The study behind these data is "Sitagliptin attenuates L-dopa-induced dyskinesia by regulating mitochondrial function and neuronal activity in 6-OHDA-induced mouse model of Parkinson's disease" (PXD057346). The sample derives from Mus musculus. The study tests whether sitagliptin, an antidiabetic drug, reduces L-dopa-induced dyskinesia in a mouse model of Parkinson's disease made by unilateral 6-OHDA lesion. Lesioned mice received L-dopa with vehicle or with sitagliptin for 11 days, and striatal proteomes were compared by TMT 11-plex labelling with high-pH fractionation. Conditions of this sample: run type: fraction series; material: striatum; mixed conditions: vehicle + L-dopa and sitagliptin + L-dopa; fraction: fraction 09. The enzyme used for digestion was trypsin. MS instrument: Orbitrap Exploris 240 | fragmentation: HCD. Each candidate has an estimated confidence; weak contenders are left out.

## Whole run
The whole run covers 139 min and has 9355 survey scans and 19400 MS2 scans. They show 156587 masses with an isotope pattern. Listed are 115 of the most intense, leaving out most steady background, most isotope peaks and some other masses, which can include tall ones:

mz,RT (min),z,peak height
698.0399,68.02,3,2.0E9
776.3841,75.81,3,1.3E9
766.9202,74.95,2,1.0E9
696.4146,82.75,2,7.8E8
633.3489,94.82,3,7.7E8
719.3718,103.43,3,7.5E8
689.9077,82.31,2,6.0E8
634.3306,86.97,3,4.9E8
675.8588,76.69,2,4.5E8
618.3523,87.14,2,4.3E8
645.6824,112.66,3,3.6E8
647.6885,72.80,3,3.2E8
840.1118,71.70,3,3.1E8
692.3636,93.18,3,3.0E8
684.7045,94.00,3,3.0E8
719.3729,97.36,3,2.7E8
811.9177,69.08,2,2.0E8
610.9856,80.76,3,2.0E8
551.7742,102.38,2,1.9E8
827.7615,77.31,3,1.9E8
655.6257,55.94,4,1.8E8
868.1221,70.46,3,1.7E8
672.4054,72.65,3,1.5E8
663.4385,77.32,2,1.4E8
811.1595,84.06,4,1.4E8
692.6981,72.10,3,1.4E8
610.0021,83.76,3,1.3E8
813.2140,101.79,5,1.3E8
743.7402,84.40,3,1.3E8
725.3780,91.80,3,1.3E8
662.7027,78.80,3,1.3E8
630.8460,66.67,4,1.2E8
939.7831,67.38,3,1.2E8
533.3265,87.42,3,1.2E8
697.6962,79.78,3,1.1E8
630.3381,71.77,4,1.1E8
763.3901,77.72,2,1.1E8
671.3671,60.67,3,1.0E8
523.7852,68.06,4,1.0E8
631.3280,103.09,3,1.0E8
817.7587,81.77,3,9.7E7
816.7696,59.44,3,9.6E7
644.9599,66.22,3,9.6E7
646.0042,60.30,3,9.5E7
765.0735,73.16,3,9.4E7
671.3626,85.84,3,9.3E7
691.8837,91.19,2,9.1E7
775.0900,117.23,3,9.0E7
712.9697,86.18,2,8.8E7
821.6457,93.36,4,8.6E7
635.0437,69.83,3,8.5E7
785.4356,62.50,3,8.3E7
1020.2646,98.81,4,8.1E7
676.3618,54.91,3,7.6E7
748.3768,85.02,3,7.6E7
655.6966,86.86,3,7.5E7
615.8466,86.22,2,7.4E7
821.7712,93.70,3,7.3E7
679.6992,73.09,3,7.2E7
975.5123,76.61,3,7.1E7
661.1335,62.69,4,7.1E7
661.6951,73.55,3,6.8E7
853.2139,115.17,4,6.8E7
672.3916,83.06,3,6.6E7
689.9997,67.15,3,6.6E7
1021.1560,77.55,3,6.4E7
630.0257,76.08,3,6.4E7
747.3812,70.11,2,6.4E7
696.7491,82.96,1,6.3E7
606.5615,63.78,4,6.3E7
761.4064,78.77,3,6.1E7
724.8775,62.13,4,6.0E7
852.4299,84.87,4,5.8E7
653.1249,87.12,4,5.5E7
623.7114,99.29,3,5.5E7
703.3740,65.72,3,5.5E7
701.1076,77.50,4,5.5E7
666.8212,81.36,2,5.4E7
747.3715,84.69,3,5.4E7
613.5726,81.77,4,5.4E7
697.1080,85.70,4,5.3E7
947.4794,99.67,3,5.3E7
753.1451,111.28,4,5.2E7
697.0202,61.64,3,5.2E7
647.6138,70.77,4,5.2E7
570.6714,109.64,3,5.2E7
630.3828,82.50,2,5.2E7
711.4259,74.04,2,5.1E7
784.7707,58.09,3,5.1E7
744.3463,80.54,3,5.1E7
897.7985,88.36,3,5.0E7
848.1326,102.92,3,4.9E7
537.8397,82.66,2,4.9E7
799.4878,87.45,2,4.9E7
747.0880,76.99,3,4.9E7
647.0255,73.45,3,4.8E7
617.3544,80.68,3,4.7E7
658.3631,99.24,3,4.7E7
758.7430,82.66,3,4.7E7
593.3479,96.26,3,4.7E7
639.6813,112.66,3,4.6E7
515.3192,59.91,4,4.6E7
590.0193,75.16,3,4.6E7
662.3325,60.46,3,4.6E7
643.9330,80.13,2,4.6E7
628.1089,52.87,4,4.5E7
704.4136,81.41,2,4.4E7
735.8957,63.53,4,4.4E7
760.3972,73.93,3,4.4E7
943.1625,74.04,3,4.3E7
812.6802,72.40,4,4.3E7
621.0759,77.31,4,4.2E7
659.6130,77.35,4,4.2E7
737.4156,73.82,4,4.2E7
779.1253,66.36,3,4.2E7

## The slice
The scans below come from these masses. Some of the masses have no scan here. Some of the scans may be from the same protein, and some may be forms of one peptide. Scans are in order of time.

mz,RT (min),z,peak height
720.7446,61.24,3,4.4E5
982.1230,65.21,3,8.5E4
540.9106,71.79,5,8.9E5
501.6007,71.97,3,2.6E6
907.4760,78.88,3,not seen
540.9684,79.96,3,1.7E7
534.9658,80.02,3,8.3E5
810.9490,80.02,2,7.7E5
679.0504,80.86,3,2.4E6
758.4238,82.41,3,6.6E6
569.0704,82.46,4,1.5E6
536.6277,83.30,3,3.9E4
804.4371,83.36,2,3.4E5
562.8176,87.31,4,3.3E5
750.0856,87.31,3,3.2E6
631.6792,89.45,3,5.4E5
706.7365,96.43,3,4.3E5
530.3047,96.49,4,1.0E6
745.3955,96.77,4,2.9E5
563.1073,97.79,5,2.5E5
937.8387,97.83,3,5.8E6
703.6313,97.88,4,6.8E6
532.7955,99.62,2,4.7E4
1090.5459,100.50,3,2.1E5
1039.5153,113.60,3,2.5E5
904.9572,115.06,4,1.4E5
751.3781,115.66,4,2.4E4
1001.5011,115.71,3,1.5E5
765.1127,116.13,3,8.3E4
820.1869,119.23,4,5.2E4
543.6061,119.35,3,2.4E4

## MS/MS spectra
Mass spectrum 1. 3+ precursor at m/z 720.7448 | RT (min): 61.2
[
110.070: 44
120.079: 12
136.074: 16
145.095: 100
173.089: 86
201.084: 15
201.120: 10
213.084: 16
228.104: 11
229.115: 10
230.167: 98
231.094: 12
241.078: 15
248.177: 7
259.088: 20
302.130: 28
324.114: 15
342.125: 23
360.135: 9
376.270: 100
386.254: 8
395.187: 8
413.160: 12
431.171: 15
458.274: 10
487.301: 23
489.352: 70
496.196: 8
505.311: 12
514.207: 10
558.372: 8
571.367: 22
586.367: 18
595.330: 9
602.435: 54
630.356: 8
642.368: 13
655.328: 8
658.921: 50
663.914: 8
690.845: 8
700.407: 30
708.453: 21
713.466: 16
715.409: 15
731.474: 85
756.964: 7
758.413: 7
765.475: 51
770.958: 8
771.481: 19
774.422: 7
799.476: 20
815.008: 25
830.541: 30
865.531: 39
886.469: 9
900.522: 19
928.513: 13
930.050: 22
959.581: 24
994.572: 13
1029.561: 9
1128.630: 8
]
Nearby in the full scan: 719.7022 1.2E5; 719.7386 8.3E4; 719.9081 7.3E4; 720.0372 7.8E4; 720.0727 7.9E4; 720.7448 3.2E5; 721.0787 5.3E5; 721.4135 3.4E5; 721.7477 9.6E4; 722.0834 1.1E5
Peak labels:
a2: 145.095
b2: 173.089
int(AE): 201.084
int(TV): 201.120
int(ET-H2O): 213.084
int(EV): 229.115
tag ion: 230.167
int(ET): 231.094
int(EE-H2O): 241.078
int(EE): 259.088
b3: 302.130
int(EET-H2O): 342.125
int(EET): 360.135
y1: 376.270
b4-H2O: 413.160
b4: 431.171
int(K[TMT6plex]E): 487.301
y2: 489.352
b5-H2O: 514.207
int(NVK[TMT6plex]): 571.367
int(VK[TMT6plex]E): 586.367
y3: 602.435
y7++: 658.921
int(NVK[TMT6plex]E): 700.407
y8++: 708.453
y4-H2O: 713.466
int(K[TMT6plex]EVE): 715.409
y4: 731.474
y9-NH3++: 756.964
y9++: 765.475
y10++: 815.008
y5: 830.541
y11++: 865.531
y12++: 930.050
y6: 959.581
y13++: 994.572
Top candidate: TAEETVNVK[TMT6plex]EVEIIK[TMT6plex], probability 0.99
From: WD repeat-containing protein 47 (Wdr47, Q8CGF6)

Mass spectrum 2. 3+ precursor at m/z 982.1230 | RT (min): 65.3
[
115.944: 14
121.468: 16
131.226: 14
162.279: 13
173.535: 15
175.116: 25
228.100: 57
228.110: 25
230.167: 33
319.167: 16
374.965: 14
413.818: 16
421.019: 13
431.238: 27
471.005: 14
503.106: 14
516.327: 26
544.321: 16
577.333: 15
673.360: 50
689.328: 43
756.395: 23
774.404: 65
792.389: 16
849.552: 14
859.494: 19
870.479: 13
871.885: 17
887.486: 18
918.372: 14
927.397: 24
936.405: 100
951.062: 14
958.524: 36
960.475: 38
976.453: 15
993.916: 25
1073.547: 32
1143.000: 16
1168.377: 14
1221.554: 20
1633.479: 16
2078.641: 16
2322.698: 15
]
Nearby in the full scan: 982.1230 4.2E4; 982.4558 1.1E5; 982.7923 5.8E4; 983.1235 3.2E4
Peak labels:
y1: 175.116
tag ion: 230.167
y3: 319.167
b3: 431.238
a4: 516.327
b4: 544.321
b5: 673.360
y12++: 689.328
b6-H2O: 756.395
b6: 774.404
y7: 792.389
a7: 859.494
y15++: 871.885
b7: 887.486
y16-H2O++: 927.397
y16++: 936.405
b8: 958.524
y9: 960.475
prec-NH3+++: 976.453
y17++: 993.916
b9: 1073.547
y11: 1221.554
Top candidate: [TMT6plex]-SGGIETIAN[Deamidated]EYSDRC[Carbamidomethyl]TPAC[Carbamidomethyl]ISLGSR, probability 0.90
From: Heat shock 70 kDa protein 4L (Hspa4l, P48722)

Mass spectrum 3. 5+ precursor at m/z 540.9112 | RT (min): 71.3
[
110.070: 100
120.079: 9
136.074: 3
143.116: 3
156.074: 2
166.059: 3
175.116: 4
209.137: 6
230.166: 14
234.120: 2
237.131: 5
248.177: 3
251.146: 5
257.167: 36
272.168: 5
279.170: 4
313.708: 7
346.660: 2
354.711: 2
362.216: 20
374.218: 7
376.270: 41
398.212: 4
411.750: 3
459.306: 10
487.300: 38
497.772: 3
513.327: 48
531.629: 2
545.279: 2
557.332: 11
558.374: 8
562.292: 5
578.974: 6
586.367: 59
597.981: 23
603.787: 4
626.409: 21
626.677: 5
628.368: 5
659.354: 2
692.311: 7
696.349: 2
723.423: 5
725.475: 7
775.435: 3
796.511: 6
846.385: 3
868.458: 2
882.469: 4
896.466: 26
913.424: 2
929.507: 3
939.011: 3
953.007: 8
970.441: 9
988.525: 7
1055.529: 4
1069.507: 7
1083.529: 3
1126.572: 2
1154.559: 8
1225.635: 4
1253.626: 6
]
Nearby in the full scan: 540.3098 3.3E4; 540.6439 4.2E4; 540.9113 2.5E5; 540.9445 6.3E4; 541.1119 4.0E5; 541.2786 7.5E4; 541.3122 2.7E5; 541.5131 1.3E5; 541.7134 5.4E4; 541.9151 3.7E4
Peak labels:
immonium H: 110.070
int(VH-CO): 209.137
tag ion: 230.166
int(VH): 237.131
int(LH): 251.146
y2++: 257.167
y3++: 313.708
b5++: 362.216
b2: 374.218
y1: 376.270
b6++: 411.750
a3: 459.306
b3: 487.300
b8++: 497.772
y2: 513.327
a4: 558.374
b9++: 562.292
b14+++: 578.974
b4: 586.367
b15+++: 597.981
y3: 626.409
b17+++: 659.354
b5: 723.423
y4: 725.475
y5: 796.511
b15++: 896.466
b16++: 953.007
b17++: 988.525
Top candidate: [TMT6plex]-SGLVHVGDELREVNGIAVLHK[TMT6plex], probability 0.99
From: MAGUK p55 subfamily member 3 (Mpp3, O88910)

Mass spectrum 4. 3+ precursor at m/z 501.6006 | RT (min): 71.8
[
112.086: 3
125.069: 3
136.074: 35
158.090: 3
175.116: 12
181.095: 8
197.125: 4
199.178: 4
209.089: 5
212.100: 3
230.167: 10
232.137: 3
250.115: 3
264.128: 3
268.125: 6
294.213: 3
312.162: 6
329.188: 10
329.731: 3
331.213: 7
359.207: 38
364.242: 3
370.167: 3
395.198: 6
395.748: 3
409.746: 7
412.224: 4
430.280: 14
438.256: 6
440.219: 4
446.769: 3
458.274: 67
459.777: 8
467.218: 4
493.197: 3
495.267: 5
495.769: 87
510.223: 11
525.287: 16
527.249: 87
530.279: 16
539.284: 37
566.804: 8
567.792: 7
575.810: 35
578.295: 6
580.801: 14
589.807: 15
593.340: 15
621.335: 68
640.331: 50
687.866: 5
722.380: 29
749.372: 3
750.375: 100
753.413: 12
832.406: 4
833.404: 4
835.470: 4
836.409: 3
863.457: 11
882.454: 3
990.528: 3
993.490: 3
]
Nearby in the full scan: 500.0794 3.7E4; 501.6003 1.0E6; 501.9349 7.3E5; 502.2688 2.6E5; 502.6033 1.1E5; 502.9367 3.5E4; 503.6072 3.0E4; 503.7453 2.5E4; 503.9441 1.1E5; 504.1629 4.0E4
Peak labels:
immonium R-NH3: 112.086
immonium Y: 136.074
y1-NH3: 158.090
y1: 175.116
int(T[Dehydrated]P): 181.095
tag ion: 230.167
y2: 232.137
y5++: 264.128
y3-NH3: 312.162
y3: 329.188
a1: 331.213
b1: 359.207
y4-NH3: 395.198
y4: 412.224
a2: 430.280
b2: 458.274
y5-NH3: 510.223
y5: 527.249
a3: 593.340
b3: 621.335
y6: 640.331
a4: 722.380
b4: 750.375
y7: 753.413
b5: 863.457
y8: 882.454
Top candidate: [TMT6plex]-EVYELLDT[Dehydrated]PGR, probability 0.90
From: Bifunctional phosphoribosylaminoimidazole carboxylase/phosphoribosylaminoimidazole succinocarboxamide synthetase (Paics, Q9DCL9)

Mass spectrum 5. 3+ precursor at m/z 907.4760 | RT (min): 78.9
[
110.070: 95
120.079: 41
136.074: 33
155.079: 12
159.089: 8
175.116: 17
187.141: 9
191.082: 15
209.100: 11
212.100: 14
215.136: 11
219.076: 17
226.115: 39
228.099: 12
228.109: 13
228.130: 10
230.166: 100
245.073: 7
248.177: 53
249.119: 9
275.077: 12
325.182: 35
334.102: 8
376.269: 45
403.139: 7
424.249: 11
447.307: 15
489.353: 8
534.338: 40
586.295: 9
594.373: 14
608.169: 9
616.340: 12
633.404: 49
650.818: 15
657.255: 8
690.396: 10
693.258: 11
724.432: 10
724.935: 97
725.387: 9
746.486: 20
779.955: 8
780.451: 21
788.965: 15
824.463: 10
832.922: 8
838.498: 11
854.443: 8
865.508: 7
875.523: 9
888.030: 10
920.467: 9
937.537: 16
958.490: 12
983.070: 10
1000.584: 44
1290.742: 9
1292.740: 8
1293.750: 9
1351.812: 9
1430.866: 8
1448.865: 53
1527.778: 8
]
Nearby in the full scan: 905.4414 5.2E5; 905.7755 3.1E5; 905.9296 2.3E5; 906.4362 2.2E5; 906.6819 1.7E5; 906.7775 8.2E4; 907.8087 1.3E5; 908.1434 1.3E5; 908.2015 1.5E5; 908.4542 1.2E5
Peak labels:
immonium F: 120.079
b2-CH4SO: 155.079
a2: 191.082
b2: 219.076
int(GGL): 228.130
tag ion: 230.166
int(C[Carbamidomethyl]GG): 275.077
int(PQV): 325.182
b3: 334.102
y1: 376.269
int(PQVV): 424.249
y3: 594.373
b6: 608.169
b7-CH4SO: 657.255
y9++: 724.935
y10-H2O++: 779.955
y10-NH3++: 780.451
y10++: 788.965
y5: 824.463
y11++: 838.498
y12++: 888.030
y6: 937.537
y14++: 1000.584
y8: 1351.812
y9-H2O: 1430.866
y9: 1448.865
Top candidate: M[Oxidation]ADC[Carbamidomethyl]GGLPQVVQPGK[TMT6plex]LTEAFK[TMT6plex], probability 0.98
From: Protein NDRG3 (Ndrg3, Q9QYF9)

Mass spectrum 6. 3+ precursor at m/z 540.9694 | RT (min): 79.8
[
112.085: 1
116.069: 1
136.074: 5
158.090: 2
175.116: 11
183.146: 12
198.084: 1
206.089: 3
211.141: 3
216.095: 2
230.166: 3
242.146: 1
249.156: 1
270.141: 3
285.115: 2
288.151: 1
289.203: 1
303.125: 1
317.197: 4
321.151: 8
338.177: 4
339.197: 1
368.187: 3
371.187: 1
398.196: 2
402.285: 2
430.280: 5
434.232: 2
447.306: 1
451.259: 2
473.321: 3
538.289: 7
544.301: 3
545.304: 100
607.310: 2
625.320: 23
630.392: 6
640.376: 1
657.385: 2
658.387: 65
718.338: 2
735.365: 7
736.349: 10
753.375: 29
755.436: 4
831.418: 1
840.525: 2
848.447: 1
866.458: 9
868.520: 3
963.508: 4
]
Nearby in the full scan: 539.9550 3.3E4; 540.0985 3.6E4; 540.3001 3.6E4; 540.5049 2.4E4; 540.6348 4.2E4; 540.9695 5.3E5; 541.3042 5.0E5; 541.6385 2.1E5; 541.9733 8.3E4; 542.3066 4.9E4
Peak labels:
immonium R-NH3: 112.085
immonium Y: 136.074
y1-NH3: 158.090
y1: 175.116
int(LP-CO): 183.146
int(QS-H2O): 198.084
int(LP): 211.141
int(QS): 216.095
tag ion: 230.166
int(IQ): 242.146
int(SSL-H2O): 270.141
int(QSS-H2O): 285.115
int(SSL): 288.151
a1: 289.203
int(QSS): 303.125
b1: 317.197
y2-NH3: 321.151
y2: 338.177
int(PIQ): 339.197
y6-H2O++: 368.187
a2: 402.285
b2: 430.280
y3-NH3: 434.232
y3: 451.259
y4: 538.289
b3: 545.304
y5-H2O: 607.310
y5: 625.320
a4: 630.392
b4-H2O: 640.376
b4: 658.387
y6-H2O: 735.365
y6-NH3: 736.349
y6: 753.375
b5: 755.436
a6: 840.525
y7-H2O: 848.447
y7: 866.458
b6: 868.520
y8: 963.508
Top candidate: [TMT6plex]-SIDLPIQSSLYR, probability 0.99
From: Heat shock 70 kDa protein 4L (Hspa4l, P48722)

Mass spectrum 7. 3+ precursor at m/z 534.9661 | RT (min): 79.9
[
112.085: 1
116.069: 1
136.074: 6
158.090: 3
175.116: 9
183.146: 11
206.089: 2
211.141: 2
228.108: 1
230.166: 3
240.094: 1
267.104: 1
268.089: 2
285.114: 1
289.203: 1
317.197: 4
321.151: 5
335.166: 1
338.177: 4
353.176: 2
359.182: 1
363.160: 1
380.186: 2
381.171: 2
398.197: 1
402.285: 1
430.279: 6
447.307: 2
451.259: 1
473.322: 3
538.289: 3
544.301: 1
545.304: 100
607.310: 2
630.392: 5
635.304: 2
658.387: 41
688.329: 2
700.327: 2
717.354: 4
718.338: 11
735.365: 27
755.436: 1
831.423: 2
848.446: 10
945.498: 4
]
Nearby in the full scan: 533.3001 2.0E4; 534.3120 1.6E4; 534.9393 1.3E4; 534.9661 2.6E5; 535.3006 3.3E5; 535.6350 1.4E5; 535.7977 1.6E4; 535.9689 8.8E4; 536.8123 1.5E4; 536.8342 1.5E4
Compared with scan 6, the neutral mass is about 18.01 Da lighter. Recurring here: scan 6's b2, b3, b4, b5, y1, y2, y3 and y4. Shifted by that mass: scan 6's y5 to 607.310, y6 to 735.365, y7 to 848.446, y8 to 945.498.
Peak labels:
immonium R-NH3: 112.085
immonium Y: 136.074
y1-NH3: 158.090
y1: 175.116
int(LP-CO): 183.146
int(LP): 211.141
tag ion: 230.166
int(QS[Dehydrated]S-H2O): 267.104
int(QS[Dehydrated]S): 285.114
a1: 289.203
b1: 317.197
y2-NH3: 321.151
y2: 338.177
y6-H2O++: 359.182
int(IQS[Dehydrated]S): 398.197
a2: 402.285
b2: 430.279
y3: 451.259
y4: 538.289
b3: 545.304
y5: 607.310
a4: 630.392
b4: 658.387
y6-H2O: 717.354
y6-NH3: 718.338
y6: 735.365
b5: 755.436
y7-NH3: 831.423
y7: 848.446
y8: 945.498
Top candidate: [TMT6plex]-SIDLPIQS[Dehydrated]SLYR, probability 0.85
From: Heat shock 70 kDa protein 4L (Hspa4l, P48722)

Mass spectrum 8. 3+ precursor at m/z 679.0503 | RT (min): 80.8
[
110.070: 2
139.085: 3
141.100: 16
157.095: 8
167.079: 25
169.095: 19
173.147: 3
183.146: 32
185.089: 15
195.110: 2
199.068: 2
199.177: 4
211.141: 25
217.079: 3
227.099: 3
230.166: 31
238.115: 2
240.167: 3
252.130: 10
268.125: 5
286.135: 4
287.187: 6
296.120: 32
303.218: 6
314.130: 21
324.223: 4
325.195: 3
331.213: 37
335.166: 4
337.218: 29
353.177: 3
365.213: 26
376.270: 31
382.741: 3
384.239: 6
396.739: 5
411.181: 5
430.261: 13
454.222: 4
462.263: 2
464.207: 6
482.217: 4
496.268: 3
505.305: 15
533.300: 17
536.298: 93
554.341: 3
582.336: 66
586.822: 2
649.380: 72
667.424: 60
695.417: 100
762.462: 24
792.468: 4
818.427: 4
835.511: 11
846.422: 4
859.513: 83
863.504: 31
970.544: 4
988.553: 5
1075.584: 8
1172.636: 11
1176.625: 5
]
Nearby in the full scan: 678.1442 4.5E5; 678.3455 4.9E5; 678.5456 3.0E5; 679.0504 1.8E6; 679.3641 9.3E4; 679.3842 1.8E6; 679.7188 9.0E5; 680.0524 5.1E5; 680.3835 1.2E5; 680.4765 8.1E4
Peak labels:
int(PA-CO): 141.100
int(PS-CO): 157.095
int(PS-H2O): 167.079
int(PA): 169.095
int(IP-CO): 183.146
int(PS): 185.089
int(PP): 195.110
int(SE-H2O): 199.068
int(IP): 211.141
int(SE): 217.079
int(EP): 227.099
tag ion: 230.166
int(PPG): 252.130
int(PSE-H2O): 296.120
a1: 303.218
int(PSE): 314.130
int(PLL): 324.223
y3++: 325.195
b1: 331.213
int(PAPS): 353.177
int(PPGI): 365.213
y1: 376.270
int(PSEP): 411.181
y5++: 430.261
int(PPGIP): 462.263
int(PAPSE): 482.217
int(PPGIPA): 533.300
y2: 536.298
a4: 554.341
b4: 582.336
y8++: 586.822
y3: 649.380
a5: 667.424
b5: 695.417
y4: 762.462
b6: 792.468
a7: 835.511
y5: 859.513
b7: 863.504
y6-H2O: 970.544
y6: 988.553
y7: 1075.584
y8: 1172.636
b10: 1176.625
Top candidate: [TMT6plex]-TPPGIPAPSEPLLC[Carbamidomethyl]K[TMT6plex], probability 0.99
From: RNA-binding motif, single-stranded-interacting protein 3 (Rbms3, Q8BWL5)

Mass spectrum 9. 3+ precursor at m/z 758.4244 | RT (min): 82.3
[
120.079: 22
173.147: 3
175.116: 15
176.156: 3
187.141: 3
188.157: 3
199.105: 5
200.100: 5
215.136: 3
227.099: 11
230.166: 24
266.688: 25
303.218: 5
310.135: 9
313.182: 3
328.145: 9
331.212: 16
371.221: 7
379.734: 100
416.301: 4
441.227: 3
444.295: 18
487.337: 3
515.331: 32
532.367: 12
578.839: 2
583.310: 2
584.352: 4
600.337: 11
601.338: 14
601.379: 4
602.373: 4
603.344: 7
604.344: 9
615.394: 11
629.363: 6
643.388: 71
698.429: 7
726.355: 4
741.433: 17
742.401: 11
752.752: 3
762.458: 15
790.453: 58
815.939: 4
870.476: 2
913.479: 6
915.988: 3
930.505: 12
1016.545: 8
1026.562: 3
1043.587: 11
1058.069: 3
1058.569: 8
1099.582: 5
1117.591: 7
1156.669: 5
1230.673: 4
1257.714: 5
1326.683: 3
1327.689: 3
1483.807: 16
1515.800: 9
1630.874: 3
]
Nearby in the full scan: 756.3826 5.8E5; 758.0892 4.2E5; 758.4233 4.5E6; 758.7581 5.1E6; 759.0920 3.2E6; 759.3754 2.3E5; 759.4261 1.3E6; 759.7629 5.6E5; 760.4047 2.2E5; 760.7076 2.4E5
Peak labels:
immonium F: 120.079
y1: 175.116
int(TL-CO): 187.141
int(PE-CO): 199.105
int(AQ): 200.100
int(TL): 215.136
int(PE): 227.099
tag ion: 230.166
y2++: 266.688
a1: 303.218
int(PET-H2O): 310.135
int(LAQ): 313.182
int(PET): 328.145
b1: 331.212
y4-NH3++: 371.221
y4++: 379.734
a2: 416.301
int(PETL): 441.227
b2: 444.295
a3: 487.337
b3: 515.331
y2: 532.367
y8++: 578.839
int(PEK[TMT6plex]): 584.352
a4: 615.394
y9++: 629.363
b4: 643.388
y4-NH3: 741.433
y11++: 742.401
prec-NH3+++: 752.752
a5: 762.458
b5: 790.453
y12++: 815.939
b6-NH3: 870.476
y6-NH3: 913.479
y6: 930.505
b7: 1016.545
y7-NH3: 1026.562
y7: 1043.587
b8-H2O: 1099.582
b8: 1117.591
y8: 1156.669
b9: 1230.673
y9: 1257.714
y11: 1483.807
b12: 1515.800
y12: 1630.874
Top candidate: [TMT6plex]-TLAQFPETLLGDPEK[TMT6plex]R, probability 0.99
From: Potassium voltage-gated channel subfamily A member 4 (Kcna4, Q61423)

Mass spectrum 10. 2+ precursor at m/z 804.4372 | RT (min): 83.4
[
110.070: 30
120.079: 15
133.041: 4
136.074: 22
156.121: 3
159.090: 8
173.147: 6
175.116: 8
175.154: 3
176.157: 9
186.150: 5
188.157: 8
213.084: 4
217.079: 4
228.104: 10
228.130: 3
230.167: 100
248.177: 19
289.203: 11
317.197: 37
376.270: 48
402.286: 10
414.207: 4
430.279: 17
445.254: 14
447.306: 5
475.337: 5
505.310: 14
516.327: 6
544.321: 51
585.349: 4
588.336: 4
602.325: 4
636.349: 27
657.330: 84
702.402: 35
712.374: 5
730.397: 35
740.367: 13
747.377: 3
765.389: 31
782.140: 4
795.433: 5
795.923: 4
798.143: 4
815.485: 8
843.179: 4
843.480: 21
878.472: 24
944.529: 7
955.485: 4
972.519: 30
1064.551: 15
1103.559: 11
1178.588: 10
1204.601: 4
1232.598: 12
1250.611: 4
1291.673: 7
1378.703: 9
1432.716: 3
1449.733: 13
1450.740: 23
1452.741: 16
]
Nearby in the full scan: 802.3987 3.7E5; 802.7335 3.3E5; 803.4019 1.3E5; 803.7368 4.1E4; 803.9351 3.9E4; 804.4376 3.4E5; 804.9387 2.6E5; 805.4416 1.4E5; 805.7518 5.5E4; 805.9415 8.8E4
Peak labels:
immonium W: 159.090
int(LN): 228.130
tag ion: 230.167
a1: 289.203
b1: 317.197
y1: 376.270
a2: 402.286
int(LNW): 414.207
b2: 430.279
y2: 505.310
a3: 516.327
b3: 544.321
y3: 636.349
a4: 702.402
b4: 730.397
y4-H2O: 747.377
y4: 765.389
prec-H2O++: 795.433
prec-NH3++: 795.923
a5: 815.485
b5: 843.480
y5: 878.472
a6: 944.529
b6-NH3: 955.485
b6: 972.519
y6: 1064.551
b7: 1103.559
y7: 1178.588
a8: 1204.601
b8: 1232.598
y8: 1291.673
Top candidate: [TMT6plex]-SLNWLEMEK[TMT6plex], probability 0.99
From: Proteasome assembly chaperone 2 (Psmg2, Q9EST4)

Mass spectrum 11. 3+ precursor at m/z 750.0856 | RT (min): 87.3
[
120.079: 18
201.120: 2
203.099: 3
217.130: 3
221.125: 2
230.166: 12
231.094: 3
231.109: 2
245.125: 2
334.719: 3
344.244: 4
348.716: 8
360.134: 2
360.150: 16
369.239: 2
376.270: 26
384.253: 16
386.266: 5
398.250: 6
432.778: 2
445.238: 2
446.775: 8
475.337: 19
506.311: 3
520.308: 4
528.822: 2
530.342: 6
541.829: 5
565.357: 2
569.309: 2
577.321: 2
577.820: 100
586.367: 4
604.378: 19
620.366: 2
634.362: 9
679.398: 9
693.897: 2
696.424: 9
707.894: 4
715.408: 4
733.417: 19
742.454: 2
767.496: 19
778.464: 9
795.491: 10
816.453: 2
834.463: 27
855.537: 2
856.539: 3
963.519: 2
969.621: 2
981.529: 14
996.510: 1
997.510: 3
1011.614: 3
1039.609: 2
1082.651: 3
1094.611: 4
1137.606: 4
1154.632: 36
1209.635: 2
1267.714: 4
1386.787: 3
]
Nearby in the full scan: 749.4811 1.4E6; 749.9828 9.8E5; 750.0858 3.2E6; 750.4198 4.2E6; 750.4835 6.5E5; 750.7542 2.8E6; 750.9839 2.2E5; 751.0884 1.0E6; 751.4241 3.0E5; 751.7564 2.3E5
Peak labels:
immonium F: 120.079
int(TE-CO): 203.099
int(PF-CO): 217.130
tag ion: 230.166
int(TE): 231.094
int(PF): 245.125
b4++: 348.716
int(TEE): 360.134
int(PFD): 360.150
y1: 376.270
b1: 386.266
b5++: 398.250
b6++: 446.775
y2: 475.337
b7++: 520.308
b3-NH3: 565.357
b8-NH3++: 569.309
b8++: 577.820
y3-H2O: 586.367
y3: 604.378
b9++: 634.362
b4-NH3: 679.398
b4: 696.424
b10++: 707.894
y4-H2O: 715.408
y4: 733.417
a5: 767.496
b5-NH3: 778.464
b5: 795.491
y5-H2O: 816.453
y5: 834.463
y6-H2O: 963.519
y6: 981.529
a7: 1011.614
b7: 1039.609
y7: 1094.611
b8-NH3: 1137.606
b8: 1154.632
y8: 1209.635
b9: 1267.714
Top candidate: [TMT6plex]-RPVNVPFDIFTEEVK[TMT6plex], probability 0.99
From: Potassium voltage-gated channel subfamily A member 4 (Kcna4, Q61423)

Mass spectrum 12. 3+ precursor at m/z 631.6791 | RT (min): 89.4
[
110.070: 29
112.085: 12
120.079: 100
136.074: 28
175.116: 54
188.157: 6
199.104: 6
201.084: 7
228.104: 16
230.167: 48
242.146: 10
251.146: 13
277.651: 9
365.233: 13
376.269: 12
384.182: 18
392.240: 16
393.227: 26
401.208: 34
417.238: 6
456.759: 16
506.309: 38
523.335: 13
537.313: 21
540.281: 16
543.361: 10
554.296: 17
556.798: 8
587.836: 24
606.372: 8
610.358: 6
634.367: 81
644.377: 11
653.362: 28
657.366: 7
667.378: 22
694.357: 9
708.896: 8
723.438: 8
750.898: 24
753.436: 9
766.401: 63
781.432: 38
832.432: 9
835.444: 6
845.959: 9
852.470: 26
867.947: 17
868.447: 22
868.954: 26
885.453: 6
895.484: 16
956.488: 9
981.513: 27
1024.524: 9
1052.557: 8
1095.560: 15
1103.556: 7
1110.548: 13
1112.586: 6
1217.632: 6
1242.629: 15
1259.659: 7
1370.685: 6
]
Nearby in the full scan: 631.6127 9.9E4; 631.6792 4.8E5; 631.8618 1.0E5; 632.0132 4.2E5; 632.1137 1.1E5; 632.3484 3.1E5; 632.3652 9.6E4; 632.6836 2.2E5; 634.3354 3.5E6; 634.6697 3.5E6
Peak labels:
immonium R-NH3: 112.085
immonium F: 120.079
immonium Y: 136.074
y1: 175.116
int(AE): 201.084
tag ion: 230.167
int(LQ): 242.146
a1: 365.233
y3-NH3: 384.182
y6++: 392.240
b1: 393.227
y3: 401.208
y7++: 456.759
b2: 506.309
y4-NH3: 540.281
y9++: 556.798
a3: 606.372
b3: 634.367
y5-NH3: 653.362
y11++: 694.357
y12++: 750.898
a4: 753.436
b4: 781.432
b5-NH3: 835.444
b5: 852.470
y7-NH3: 895.484
b6: 981.513
y8-NH3: 1024.524
y9-NH3: 1095.560
b7: 1110.548
y9: 1112.586
y10-NH3: 1242.629
y10: 1259.659
y11-NH3: 1370.685
Top candidate: [TMT6plex]-YLQFAEELIRPER, probability 0.99
From: DNA replication licensing factor MCM6 (Mcm6, P97311)

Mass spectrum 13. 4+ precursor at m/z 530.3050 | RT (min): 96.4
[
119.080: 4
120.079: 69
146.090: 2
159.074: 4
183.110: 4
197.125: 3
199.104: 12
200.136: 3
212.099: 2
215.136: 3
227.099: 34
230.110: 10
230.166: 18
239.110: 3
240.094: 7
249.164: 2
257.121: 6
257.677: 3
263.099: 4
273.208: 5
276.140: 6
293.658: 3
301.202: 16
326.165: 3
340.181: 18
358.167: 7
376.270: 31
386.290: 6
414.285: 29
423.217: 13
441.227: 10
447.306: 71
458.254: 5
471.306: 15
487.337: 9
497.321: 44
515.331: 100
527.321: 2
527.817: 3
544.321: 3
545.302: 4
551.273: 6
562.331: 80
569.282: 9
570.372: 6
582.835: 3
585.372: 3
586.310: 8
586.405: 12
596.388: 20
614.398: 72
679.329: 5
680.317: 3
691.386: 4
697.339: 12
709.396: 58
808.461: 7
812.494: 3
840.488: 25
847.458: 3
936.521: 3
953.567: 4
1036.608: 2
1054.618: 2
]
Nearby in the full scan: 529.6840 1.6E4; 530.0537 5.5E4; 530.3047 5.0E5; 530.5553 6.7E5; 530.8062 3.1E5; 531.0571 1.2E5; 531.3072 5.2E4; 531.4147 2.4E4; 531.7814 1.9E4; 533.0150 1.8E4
Peak labels:
immonium F: 120.079
int(VP): 197.125
int(PE-CO): 199.104
int(TQ-H2O): 212.099
int(LT): 215.136
int(PE): 227.099
int(TQ): 230.110
tag ion: 230.166
int(QQ): 257.121
int(FD): 263.099
a1: 273.208
b1: 301.202
int(VPE): 326.165
int(PEL): 340.181
int(TQQ): 358.167
y1: 376.270
a2: 386.290
b2: 414.285
int(PELT): 441.227
y2: 447.306
a3: 487.337
b3-H2O: 497.321
b3: 515.331
y3-H2O: 544.321
y3-NH3: 545.302
y3: 562.331
int(PELTQ): 569.282
a4: 586.405
b4-H2O: 596.388
b4: 614.398
y4-H2O: 691.386
int(PELTQQ): 697.339
y4: 709.396
y5: 808.461
a6: 812.494
b6: 840.488
y6: 936.521
b7: 953.567
b8-H2O: 1036.608
b8: 1054.618
Top candidate: [TMT6plex]-ALTVPELTQQVFDAK[TMT6plex], probability 0.99
From: Tubulin beta-5 chain (Tubb5, P99024)

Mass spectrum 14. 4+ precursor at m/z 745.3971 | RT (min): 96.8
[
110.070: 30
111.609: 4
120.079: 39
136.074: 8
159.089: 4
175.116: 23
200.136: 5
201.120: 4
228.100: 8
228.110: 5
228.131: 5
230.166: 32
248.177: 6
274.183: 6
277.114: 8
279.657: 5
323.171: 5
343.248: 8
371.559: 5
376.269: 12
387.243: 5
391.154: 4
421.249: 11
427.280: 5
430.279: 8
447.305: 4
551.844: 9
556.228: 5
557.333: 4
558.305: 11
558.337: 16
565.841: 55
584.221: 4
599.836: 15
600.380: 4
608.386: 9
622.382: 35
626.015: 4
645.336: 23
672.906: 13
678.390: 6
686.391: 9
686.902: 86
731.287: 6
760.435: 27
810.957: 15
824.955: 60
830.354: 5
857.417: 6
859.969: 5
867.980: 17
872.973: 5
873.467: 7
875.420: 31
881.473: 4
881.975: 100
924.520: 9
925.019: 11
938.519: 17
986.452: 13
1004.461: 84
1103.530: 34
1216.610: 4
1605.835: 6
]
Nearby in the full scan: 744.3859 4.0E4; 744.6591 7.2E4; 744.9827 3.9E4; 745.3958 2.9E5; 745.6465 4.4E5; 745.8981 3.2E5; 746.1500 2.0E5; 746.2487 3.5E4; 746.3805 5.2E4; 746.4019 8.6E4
Peak labels:
immonium H: 110.070
immonium F: 120.079
y1: 175.116
int(NL-CO): 200.136
int(NL): 228.131
tag ion: 230.166
y2: 274.183
int(EF): 277.114
y4++: 279.657
y5++: 323.171
b1: 343.248
int(FEN): 391.154
y3: 421.249
b2: 430.279
b6-NH3++: 557.333
y4: 558.305
b3: 558.337
b6++: 565.841
int(K[TMT6plex]LE): 600.380
b7++: 622.382
y5: 645.336
b8-NH3++: 678.390
b4: 686.391
b8++: 686.902
b9++: 760.435
b10++: 824.955
y7-H2O: 857.417
b11-H2O++: 872.973
b11-NH3++: 873.467
y7: 875.420
b11++: 881.975
b12++: 938.519
y8-H2O: 986.452
y8: 1004.461
y9: 1103.530
y10: 1216.610
Top candidate: [TMT6plex]-LSQQSK[TMT6plex]LEFENLVEETSHFVR, probability 0.99
From: Glypican-6 (Gpc6, Q9R087)

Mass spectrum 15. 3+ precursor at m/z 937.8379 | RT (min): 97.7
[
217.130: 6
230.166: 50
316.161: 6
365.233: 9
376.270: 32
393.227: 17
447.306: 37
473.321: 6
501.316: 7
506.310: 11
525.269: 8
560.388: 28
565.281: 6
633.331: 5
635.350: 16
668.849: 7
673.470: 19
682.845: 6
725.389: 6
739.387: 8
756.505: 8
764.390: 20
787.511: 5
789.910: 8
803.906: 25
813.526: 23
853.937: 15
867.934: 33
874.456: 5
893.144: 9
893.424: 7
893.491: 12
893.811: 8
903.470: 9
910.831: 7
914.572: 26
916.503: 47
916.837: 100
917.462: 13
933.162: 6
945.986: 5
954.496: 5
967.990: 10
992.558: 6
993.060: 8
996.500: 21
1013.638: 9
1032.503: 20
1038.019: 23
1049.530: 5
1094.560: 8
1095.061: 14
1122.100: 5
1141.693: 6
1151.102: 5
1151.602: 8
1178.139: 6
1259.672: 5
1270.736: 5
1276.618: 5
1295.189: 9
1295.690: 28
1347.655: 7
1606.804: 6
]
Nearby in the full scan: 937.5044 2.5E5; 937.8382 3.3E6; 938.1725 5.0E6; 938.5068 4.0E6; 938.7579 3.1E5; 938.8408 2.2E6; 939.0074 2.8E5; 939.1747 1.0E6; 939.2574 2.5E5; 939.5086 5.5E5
Peak labels:
tag ion: 230.166
int(PFA): 316.161
a1: 365.233
y1: 376.270
b1: 393.227
y2: 447.306
b2: 506.310
b6++: 525.269
y3: 560.388
b7-NH3++: 565.281
b3: 635.350
y4: 673.470
b9++: 682.845
b10++: 739.387
y5-CH4SO: 756.505
b4: 764.390
b11++: 803.906
y6-CH4SO: 813.526
b12++: 867.934
b5: 893.424
y7-CH4SO: 914.572
prec-CH4SO+++: 916.503
prec-CH4SO+++ 13C: 916.837
b13++: 917.462
b14++: 967.990
b15++: 996.500
y8-CH4SO: 1013.638
b6-NH3: 1032.503
b6: 1049.530
y9-CH4SO: 1141.693
y10-CH4SO: 1270.736
b8-NH3: 1276.618
b9-NH3: 1347.655
b11: 1606.804
Top candidate: [TMT6plex]-YLEEERPFAIEQVTGM[Oxidation]LLAK[TMT6plex], probability 0.99
From: Heat shock 70 kDa protein 4L (Hspa4l, P48722)

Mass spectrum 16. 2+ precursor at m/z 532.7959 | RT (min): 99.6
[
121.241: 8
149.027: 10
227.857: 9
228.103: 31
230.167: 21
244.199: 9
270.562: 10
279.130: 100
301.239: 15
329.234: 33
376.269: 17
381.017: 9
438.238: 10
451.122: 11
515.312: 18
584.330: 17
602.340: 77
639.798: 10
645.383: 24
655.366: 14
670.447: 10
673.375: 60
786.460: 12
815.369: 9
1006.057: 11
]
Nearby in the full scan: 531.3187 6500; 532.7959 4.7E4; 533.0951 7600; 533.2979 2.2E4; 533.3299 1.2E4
Peak labels:
tag ion: 230.167
y2: 279.130
a1: 301.239
b1: 329.234
b2: 515.312
b3-H2O: 584.330
b3: 602.340
a4: 645.383
b4-H2O: 655.366
b4: 673.375
b5: 786.460
Top candidate: [TMT6plex]-VWSALPY, probability 0.98
From: Glypican-6 (Gpc6, Q9R087)

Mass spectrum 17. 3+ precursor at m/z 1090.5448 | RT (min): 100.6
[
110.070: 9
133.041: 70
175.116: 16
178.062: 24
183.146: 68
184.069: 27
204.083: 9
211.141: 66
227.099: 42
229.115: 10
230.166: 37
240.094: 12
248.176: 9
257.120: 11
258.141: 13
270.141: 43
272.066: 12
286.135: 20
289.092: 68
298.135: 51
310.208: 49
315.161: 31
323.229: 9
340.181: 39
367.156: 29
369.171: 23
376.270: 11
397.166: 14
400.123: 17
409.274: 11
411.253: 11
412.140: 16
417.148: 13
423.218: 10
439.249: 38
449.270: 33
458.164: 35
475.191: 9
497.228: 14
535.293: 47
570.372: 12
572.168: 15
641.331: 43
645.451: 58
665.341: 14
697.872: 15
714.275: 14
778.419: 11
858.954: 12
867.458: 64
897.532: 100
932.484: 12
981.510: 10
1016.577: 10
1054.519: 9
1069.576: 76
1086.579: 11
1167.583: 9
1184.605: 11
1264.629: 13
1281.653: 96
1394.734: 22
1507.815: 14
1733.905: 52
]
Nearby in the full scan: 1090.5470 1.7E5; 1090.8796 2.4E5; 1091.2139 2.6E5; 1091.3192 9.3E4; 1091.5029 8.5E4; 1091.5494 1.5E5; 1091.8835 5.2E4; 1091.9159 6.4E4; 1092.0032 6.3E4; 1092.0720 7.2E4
Peak labels: no assignments
Top candidate: unknown

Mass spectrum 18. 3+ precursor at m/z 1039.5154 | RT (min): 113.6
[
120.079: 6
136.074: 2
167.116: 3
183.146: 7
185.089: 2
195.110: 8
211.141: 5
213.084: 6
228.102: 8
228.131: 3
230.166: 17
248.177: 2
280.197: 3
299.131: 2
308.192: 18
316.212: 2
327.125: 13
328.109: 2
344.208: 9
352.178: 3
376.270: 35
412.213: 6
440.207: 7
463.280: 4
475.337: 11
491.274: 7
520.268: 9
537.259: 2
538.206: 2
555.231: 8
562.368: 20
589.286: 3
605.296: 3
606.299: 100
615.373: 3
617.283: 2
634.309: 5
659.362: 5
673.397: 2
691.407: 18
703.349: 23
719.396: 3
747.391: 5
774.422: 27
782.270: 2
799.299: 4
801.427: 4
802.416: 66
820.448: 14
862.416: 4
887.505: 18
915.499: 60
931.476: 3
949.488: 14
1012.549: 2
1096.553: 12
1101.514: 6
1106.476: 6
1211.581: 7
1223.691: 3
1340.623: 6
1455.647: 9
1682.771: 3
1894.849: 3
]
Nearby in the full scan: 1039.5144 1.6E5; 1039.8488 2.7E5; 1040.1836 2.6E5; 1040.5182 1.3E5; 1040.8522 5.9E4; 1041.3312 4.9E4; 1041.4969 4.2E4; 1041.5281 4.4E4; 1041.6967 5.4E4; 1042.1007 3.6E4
Peak labels:
immonium F: 120.079
int(PP-CO): 167.116
int(LP-CO): 183.146
int(DP-CO): 185.089
int(PP): 195.110
int(LP): 211.141
int(DP): 213.084
int(NI): 228.131
tag ion: 230.166
int(LPP): 308.192
a1: 316.212
int(PDN): 327.125
b1: 344.208
y1: 376.270
int(LPDN): 440.207
a2: 463.280
y2: 475.337
b2: 491.274
int(PPLPD): 520.268
int(PLPDN): 537.259
int(PDNID): 555.231
y3: 562.368
b3: 606.299
int(PPLPDN): 634.309
y4-H2O: 673.397
y4: 691.407
b4: 703.349
a5: 774.422
b5: 802.416
y5: 820.448
a6: 887.505
b6: 915.499
y6-H2O: 931.476
y6: 949.488
b7: 1012.549
y7: 1096.553
y17++: 1101.514
y8: 1211.581
y9: 1340.623
y10: 1455.647
y12: 1682.771
y14: 1894.849
Top candidate: [TMT6plex]-NFDPVLPPLPDNIDEDFEEESVK[TMT6plex], probability 0.99
From: MAGUK p55 subfamily member 3 (Mpp3, O88910)

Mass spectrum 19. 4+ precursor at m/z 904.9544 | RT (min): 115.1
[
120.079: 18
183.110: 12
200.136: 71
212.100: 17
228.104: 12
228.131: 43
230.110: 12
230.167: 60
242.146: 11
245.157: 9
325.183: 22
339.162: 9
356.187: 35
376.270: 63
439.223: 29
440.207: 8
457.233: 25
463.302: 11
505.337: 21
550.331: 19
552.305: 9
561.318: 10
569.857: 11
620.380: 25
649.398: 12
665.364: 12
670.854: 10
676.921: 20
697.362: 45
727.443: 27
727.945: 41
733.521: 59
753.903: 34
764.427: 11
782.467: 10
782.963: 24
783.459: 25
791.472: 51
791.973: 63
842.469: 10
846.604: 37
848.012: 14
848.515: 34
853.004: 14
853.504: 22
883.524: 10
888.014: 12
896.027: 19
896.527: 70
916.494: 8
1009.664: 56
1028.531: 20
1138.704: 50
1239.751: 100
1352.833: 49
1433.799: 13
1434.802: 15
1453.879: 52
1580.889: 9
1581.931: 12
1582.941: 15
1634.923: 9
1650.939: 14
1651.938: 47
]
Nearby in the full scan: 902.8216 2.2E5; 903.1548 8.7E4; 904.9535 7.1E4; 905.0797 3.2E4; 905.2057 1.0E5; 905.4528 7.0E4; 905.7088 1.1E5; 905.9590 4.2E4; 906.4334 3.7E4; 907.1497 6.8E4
Peak labels:
immonium F: 120.079
tag ion: 230.167
y1: 376.270
y2: 463.302
y3: 550.331
b6-NH3++: 552.305
y4: 649.398
b9++: 697.362
b10++: 753.903
y5: 764.427
b15-NH3++: 1028.531
Top candidate: [TMT6plex]-K[TMT6plex]LM[Oxidation]SAN[Deamidated]ASDLPLNIEC[Carbamidomethyl]FMNDLDVSSK[TMT6plex], probability 0.75
From: Heat shock 70 kDa protein 4L (Hspa4l, P48722), if the peptide is right

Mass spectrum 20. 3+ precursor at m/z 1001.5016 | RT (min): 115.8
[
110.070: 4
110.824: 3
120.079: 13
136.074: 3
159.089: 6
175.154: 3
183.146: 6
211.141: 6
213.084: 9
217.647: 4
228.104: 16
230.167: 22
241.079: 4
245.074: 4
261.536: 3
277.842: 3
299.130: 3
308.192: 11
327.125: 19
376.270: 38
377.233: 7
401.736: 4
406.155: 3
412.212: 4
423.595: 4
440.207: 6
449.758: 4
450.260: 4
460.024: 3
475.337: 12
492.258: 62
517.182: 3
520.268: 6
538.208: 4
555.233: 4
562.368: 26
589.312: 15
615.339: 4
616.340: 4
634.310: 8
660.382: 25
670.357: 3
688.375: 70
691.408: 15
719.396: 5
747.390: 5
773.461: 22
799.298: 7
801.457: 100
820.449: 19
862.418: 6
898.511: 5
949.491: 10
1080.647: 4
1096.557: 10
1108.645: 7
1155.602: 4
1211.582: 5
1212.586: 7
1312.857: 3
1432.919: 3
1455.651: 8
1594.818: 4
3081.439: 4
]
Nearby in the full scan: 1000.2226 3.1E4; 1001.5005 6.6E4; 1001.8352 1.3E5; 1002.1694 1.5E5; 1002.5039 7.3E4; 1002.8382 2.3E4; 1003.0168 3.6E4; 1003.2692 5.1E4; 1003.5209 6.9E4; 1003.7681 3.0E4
Against scan 18, this peptide measures about 114.04 Da lighter. Recurring here: that scan's y2, y3, y4, y5, y6, y7, y8 and y10. Moved by the same mass: scan 18's b2 to 377.233 (b1 here), b3 to 492.258 (b2 here), b4 to 589.312 (b3 here), b5 to 688.375 (b4 here), b6 to 801.457 (b5 here).
Peak labels:
immonium F: 120.079
int(LP-CO): 183.146
int(LP): 211.141
int(DP): 213.084
tag ion: 230.167
int(DE): 245.074
int(LPP): 308.192
int(PDN): 327.125
y1: 376.270
b1: 377.233
int(FEE): 406.155
int(LPDN): 440.207
y2: 475.337
b2: 492.258
int(PPLPD): 520.268
int(PDNID): 555.233
y3: 562.368
b3: 589.312
int(PPLPDN): 634.310
a4: 660.382
b4: 688.375
y4: 691.408
a5: 773.461
b5: 801.457
y5: 820.449
b6: 898.511
y6: 949.491
a8: 1080.647
y7: 1096.557
b8: 1108.645
y8: 1211.582
y10: 1455.651
Top candidate: [TMT6plex]-FDPVLPPLPDNIDEDFEEESVK[TMT6plex], probability 0.99
From: MAGUK p55 subfamily member 3 (Mpp3, O88910)

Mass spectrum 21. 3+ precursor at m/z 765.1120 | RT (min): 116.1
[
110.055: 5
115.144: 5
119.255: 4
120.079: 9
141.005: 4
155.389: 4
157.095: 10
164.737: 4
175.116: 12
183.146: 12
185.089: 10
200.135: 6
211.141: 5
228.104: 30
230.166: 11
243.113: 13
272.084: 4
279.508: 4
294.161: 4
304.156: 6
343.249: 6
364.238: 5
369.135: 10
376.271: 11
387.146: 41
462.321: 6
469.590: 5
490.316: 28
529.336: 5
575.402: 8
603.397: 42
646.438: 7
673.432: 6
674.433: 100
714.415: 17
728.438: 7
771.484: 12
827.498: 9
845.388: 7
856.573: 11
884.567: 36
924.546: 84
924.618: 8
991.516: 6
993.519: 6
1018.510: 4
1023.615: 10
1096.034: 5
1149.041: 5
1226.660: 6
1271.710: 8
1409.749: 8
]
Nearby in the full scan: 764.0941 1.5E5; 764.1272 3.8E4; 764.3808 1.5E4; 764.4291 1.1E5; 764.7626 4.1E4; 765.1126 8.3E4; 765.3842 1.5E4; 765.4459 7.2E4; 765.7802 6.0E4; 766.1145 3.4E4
Peak labels:
immonium F: 120.079
int(PS-CO): 157.095
y1: 175.116
int(PL-CO): 183.146
int(PS): 185.089
int(PL): 211.141
tag ion: 230.166
b1: 343.249
int(PSSD): 387.146
a2: 462.321
b2: 490.316
y4: 529.336
a3: 575.402
b3: 603.397
a4: 646.438
b4: 674.433
y6: 714.415
b5: 771.484
y7: 827.498
a6: 856.573
b6: 884.567
y8: 924.546
y9: 1023.615
y13: 1409.749
Top candidate: [TMT6plex]-LFLAPLPSSDVPLGQQLLR, probability 0.99
From: Arf-GAP with GTPase, ANK repeat and PH domain-containing protein 3 (Agap3, Q8VHH5)

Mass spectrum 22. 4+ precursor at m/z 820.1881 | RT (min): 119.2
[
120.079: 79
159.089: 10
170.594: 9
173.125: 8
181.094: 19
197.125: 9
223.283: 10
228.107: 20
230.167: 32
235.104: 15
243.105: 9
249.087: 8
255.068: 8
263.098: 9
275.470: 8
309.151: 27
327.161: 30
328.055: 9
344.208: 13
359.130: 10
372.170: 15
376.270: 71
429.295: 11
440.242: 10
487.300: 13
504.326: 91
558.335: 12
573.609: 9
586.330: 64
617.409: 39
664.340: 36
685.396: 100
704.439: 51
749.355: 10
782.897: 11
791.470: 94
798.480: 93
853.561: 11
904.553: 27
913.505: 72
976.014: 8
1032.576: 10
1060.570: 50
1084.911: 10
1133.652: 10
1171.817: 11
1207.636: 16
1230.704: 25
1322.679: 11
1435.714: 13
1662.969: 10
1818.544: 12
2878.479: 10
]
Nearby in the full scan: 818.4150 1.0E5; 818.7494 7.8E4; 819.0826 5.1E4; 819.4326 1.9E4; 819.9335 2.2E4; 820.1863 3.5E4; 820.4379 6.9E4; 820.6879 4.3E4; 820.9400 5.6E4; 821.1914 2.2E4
Peak labels:
immonium F: 120.079
tag ion: 230.167
int(N[Deamidated]F-CO): 235.104
int(NQ): 243.105
int(N[Deamidated]F): 263.098
int(PTQ-H2O): 309.151
int(PTQ): 327.161
b1: 344.208
int(IEE): 372.170
y1: 376.270
a2: 429.295
int(LPTQ): 440.242
y2-NH3: 487.300
y2: 504.326
a3: 558.335
b3: 586.330
y3: 617.409
b4: 685.396
y4: 704.439
y5: 791.470
b5: 798.480
y6: 904.553
b6: 913.505
a7: 1032.576
b7: 1060.570
y8: 1133.652
b8: 1207.636
y9: 1230.704
b10: 1435.714
Top candidate: [TMT6plex]-NLEVLN[Deamidated]FFNNQIEELPTQISSLQK[TMT6plex], probability 0.99
From: Ras suppressor protein 1 (Rsu1, Q01730)

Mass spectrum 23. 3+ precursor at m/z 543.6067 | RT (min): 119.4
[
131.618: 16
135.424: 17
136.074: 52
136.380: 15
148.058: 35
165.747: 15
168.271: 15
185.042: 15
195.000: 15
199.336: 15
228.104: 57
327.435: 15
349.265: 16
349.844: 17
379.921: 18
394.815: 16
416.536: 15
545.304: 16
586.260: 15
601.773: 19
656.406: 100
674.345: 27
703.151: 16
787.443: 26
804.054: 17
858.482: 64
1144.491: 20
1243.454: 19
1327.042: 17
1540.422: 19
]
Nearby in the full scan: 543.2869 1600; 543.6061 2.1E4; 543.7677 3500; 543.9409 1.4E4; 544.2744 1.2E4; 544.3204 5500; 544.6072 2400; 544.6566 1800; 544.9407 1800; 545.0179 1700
Peak labels: no assignments
Top candidate: unassigned

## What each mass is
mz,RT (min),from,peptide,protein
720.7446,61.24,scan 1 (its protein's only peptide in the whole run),TAEETVNVK[TMT6plex]EVEIIK[TMT6plex],Wdr47 (rests on one peptide)
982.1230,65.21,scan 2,[TMT6plex]-SGGIETIAN[Deamidated]EYSDRC[Carbamidomethyl]TPAC[Carbamidomethyl]ISLGSR,Hspa4l
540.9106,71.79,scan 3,[TMT6plex]-SGLVHVGDELREVNGIAVLHK[TMT6plex],Mpp3
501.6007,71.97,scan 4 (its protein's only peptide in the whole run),[TMT6plex]-EVYELLDT[Dehydrated]PGR,Paics (rests on one peptide)
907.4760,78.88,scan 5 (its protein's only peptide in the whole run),M[Oxidation]ADC[Carbamidomethyl]GGLPQVVQPGK[TMT6plex]LTEAFK[TMT6plex],Ndrg3 (rests on one peptide)
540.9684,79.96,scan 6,[TMT6plex]-SIDLPIQSSLYR,Hspa4l
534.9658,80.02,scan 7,[TMT6plex]-SIDLPIQS[Dehydrated]SLYR,Hspa4l
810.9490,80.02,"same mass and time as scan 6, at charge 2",[TMT6plex]-SIDLPIQSSLYR,Hspa4l
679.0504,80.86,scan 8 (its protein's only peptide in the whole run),[TMT6plex]-TPPGIPAPSEPLLC[Carbamidomethyl]K[TMT6plex],Rbms3 (rests on one peptide)
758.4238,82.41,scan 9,[TMT6plex]-TLAQFPETLLGDPEK[TMT6plex]R,Kcna4
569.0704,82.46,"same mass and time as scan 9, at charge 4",[TMT6plex]-TLAQFPETLLGDPEK[TMT6plex]R,Kcna4
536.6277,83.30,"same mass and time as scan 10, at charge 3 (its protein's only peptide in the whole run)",[TMT6plex]-SLNWLEMEK[TMT6plex],Psmg2 (rests on one peptide)
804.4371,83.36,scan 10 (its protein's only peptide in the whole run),[TMT6plex]-SLNWLEMEK[TMT6plex],Psmg2 (rests on one peptide)
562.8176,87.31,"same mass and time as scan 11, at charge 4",[TMT6plex]-RPVNVPFDIFTEEVK[TMT6plex],Kcna4
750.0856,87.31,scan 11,[TMT6plex]-RPVNVPFDIFTEEVK[TMT6plex],Kcna4
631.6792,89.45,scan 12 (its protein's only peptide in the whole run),[TMT6plex]-YLQFAEELIRPER,Mcm6 (rests on one peptide)
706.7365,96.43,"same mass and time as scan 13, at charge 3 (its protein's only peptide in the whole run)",[TMT6plex]-ALTVPELTQQVFDAK[TMT6plex],Tubb5 (rests on one peptide)
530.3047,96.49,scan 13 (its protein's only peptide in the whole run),[TMT6plex]-ALTVPELTQQVFDAK[TMT6plex],Tubb5 (rests on one peptide)
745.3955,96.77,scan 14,[TMT6plex]-LSQQSK[TMT6plex]LEFENLVEETSHFVR,Gpc6
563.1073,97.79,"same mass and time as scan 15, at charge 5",[TMT6plex]-YLEEERPFAIEQVTGM[Oxidation]LLAK[TMT6plex],Hspa4l
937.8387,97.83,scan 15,[TMT6plex]-YLEEERPFAIEQVTGM[Oxidation]LLAK[TMT6plex],Hspa4l
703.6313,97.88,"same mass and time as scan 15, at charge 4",[TMT6plex]-YLEEERPFAIEQVTGM[Oxidation]LLAK[TMT6plex],Hspa4l
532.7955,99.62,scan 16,[TMT6plex]-VWSALPY,Gpc6
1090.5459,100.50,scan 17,not assigned,-
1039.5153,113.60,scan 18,[TMT6plex]-NFDPVLPPLPDNIDEDFEEESVK[TMT6plex],Mpp3
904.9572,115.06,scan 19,[TMT6plex]-K[TMT6plex]LM[Oxidation]SAN[Deamidated]ASDLPLNIEC[Carbamidomethyl]FMNDLDVSSK[TMT6plex] (uncertain),"Hspa4l, if the peptide is right"
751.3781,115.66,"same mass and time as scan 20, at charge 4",[TMT6plex]-FDPVLPPLPDNIDEDFEEESVK[TMT6plex],Mpp3
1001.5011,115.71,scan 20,[TMT6plex]-FDPVLPPLPDNIDEDFEEESVK[TMT6plex],Mpp3
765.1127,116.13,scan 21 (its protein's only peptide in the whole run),[TMT6plex]-LFLAPLPSSDVPLGQQLLR,Agap3 (rests on one peptide)
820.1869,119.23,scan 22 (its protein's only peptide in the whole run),[TMT6plex]-NLEVLN[Deamidated]FFNNQIEELPTQISSLQK[TMT6plex],Rsu1 (rests on one peptide)
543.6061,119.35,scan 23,not assigned,-

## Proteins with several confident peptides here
- Scans 2, 6, 7 and 15: 3 peptides of Heat shock 70 kDa protein 4L (Hspa4l, P48722). These scans cover residues 20-44, 105-124 and 579-590 of its 838 residues. Scan 19 may belong here too.
- Scans 3, 18 and 20: 3 peptides of MAGUK p55 subfamily member 3 (Mpp3, O88910). These scans cover residues 114-136 and 174-194 of its 568 residues.
- Scans 9 and 11: 2 peptides of Potassium voltage-gated channel subfamily A member 4 (Kcna4, Q61423). These scans cover residues 194-209 and 244-258 of its 654 residues.
- Scans 14 and 16: 2 peptides of Glypican-6 (Gpc6, Q9R087). These scans cover residues 75-95 and 398-404 of its 555 residues.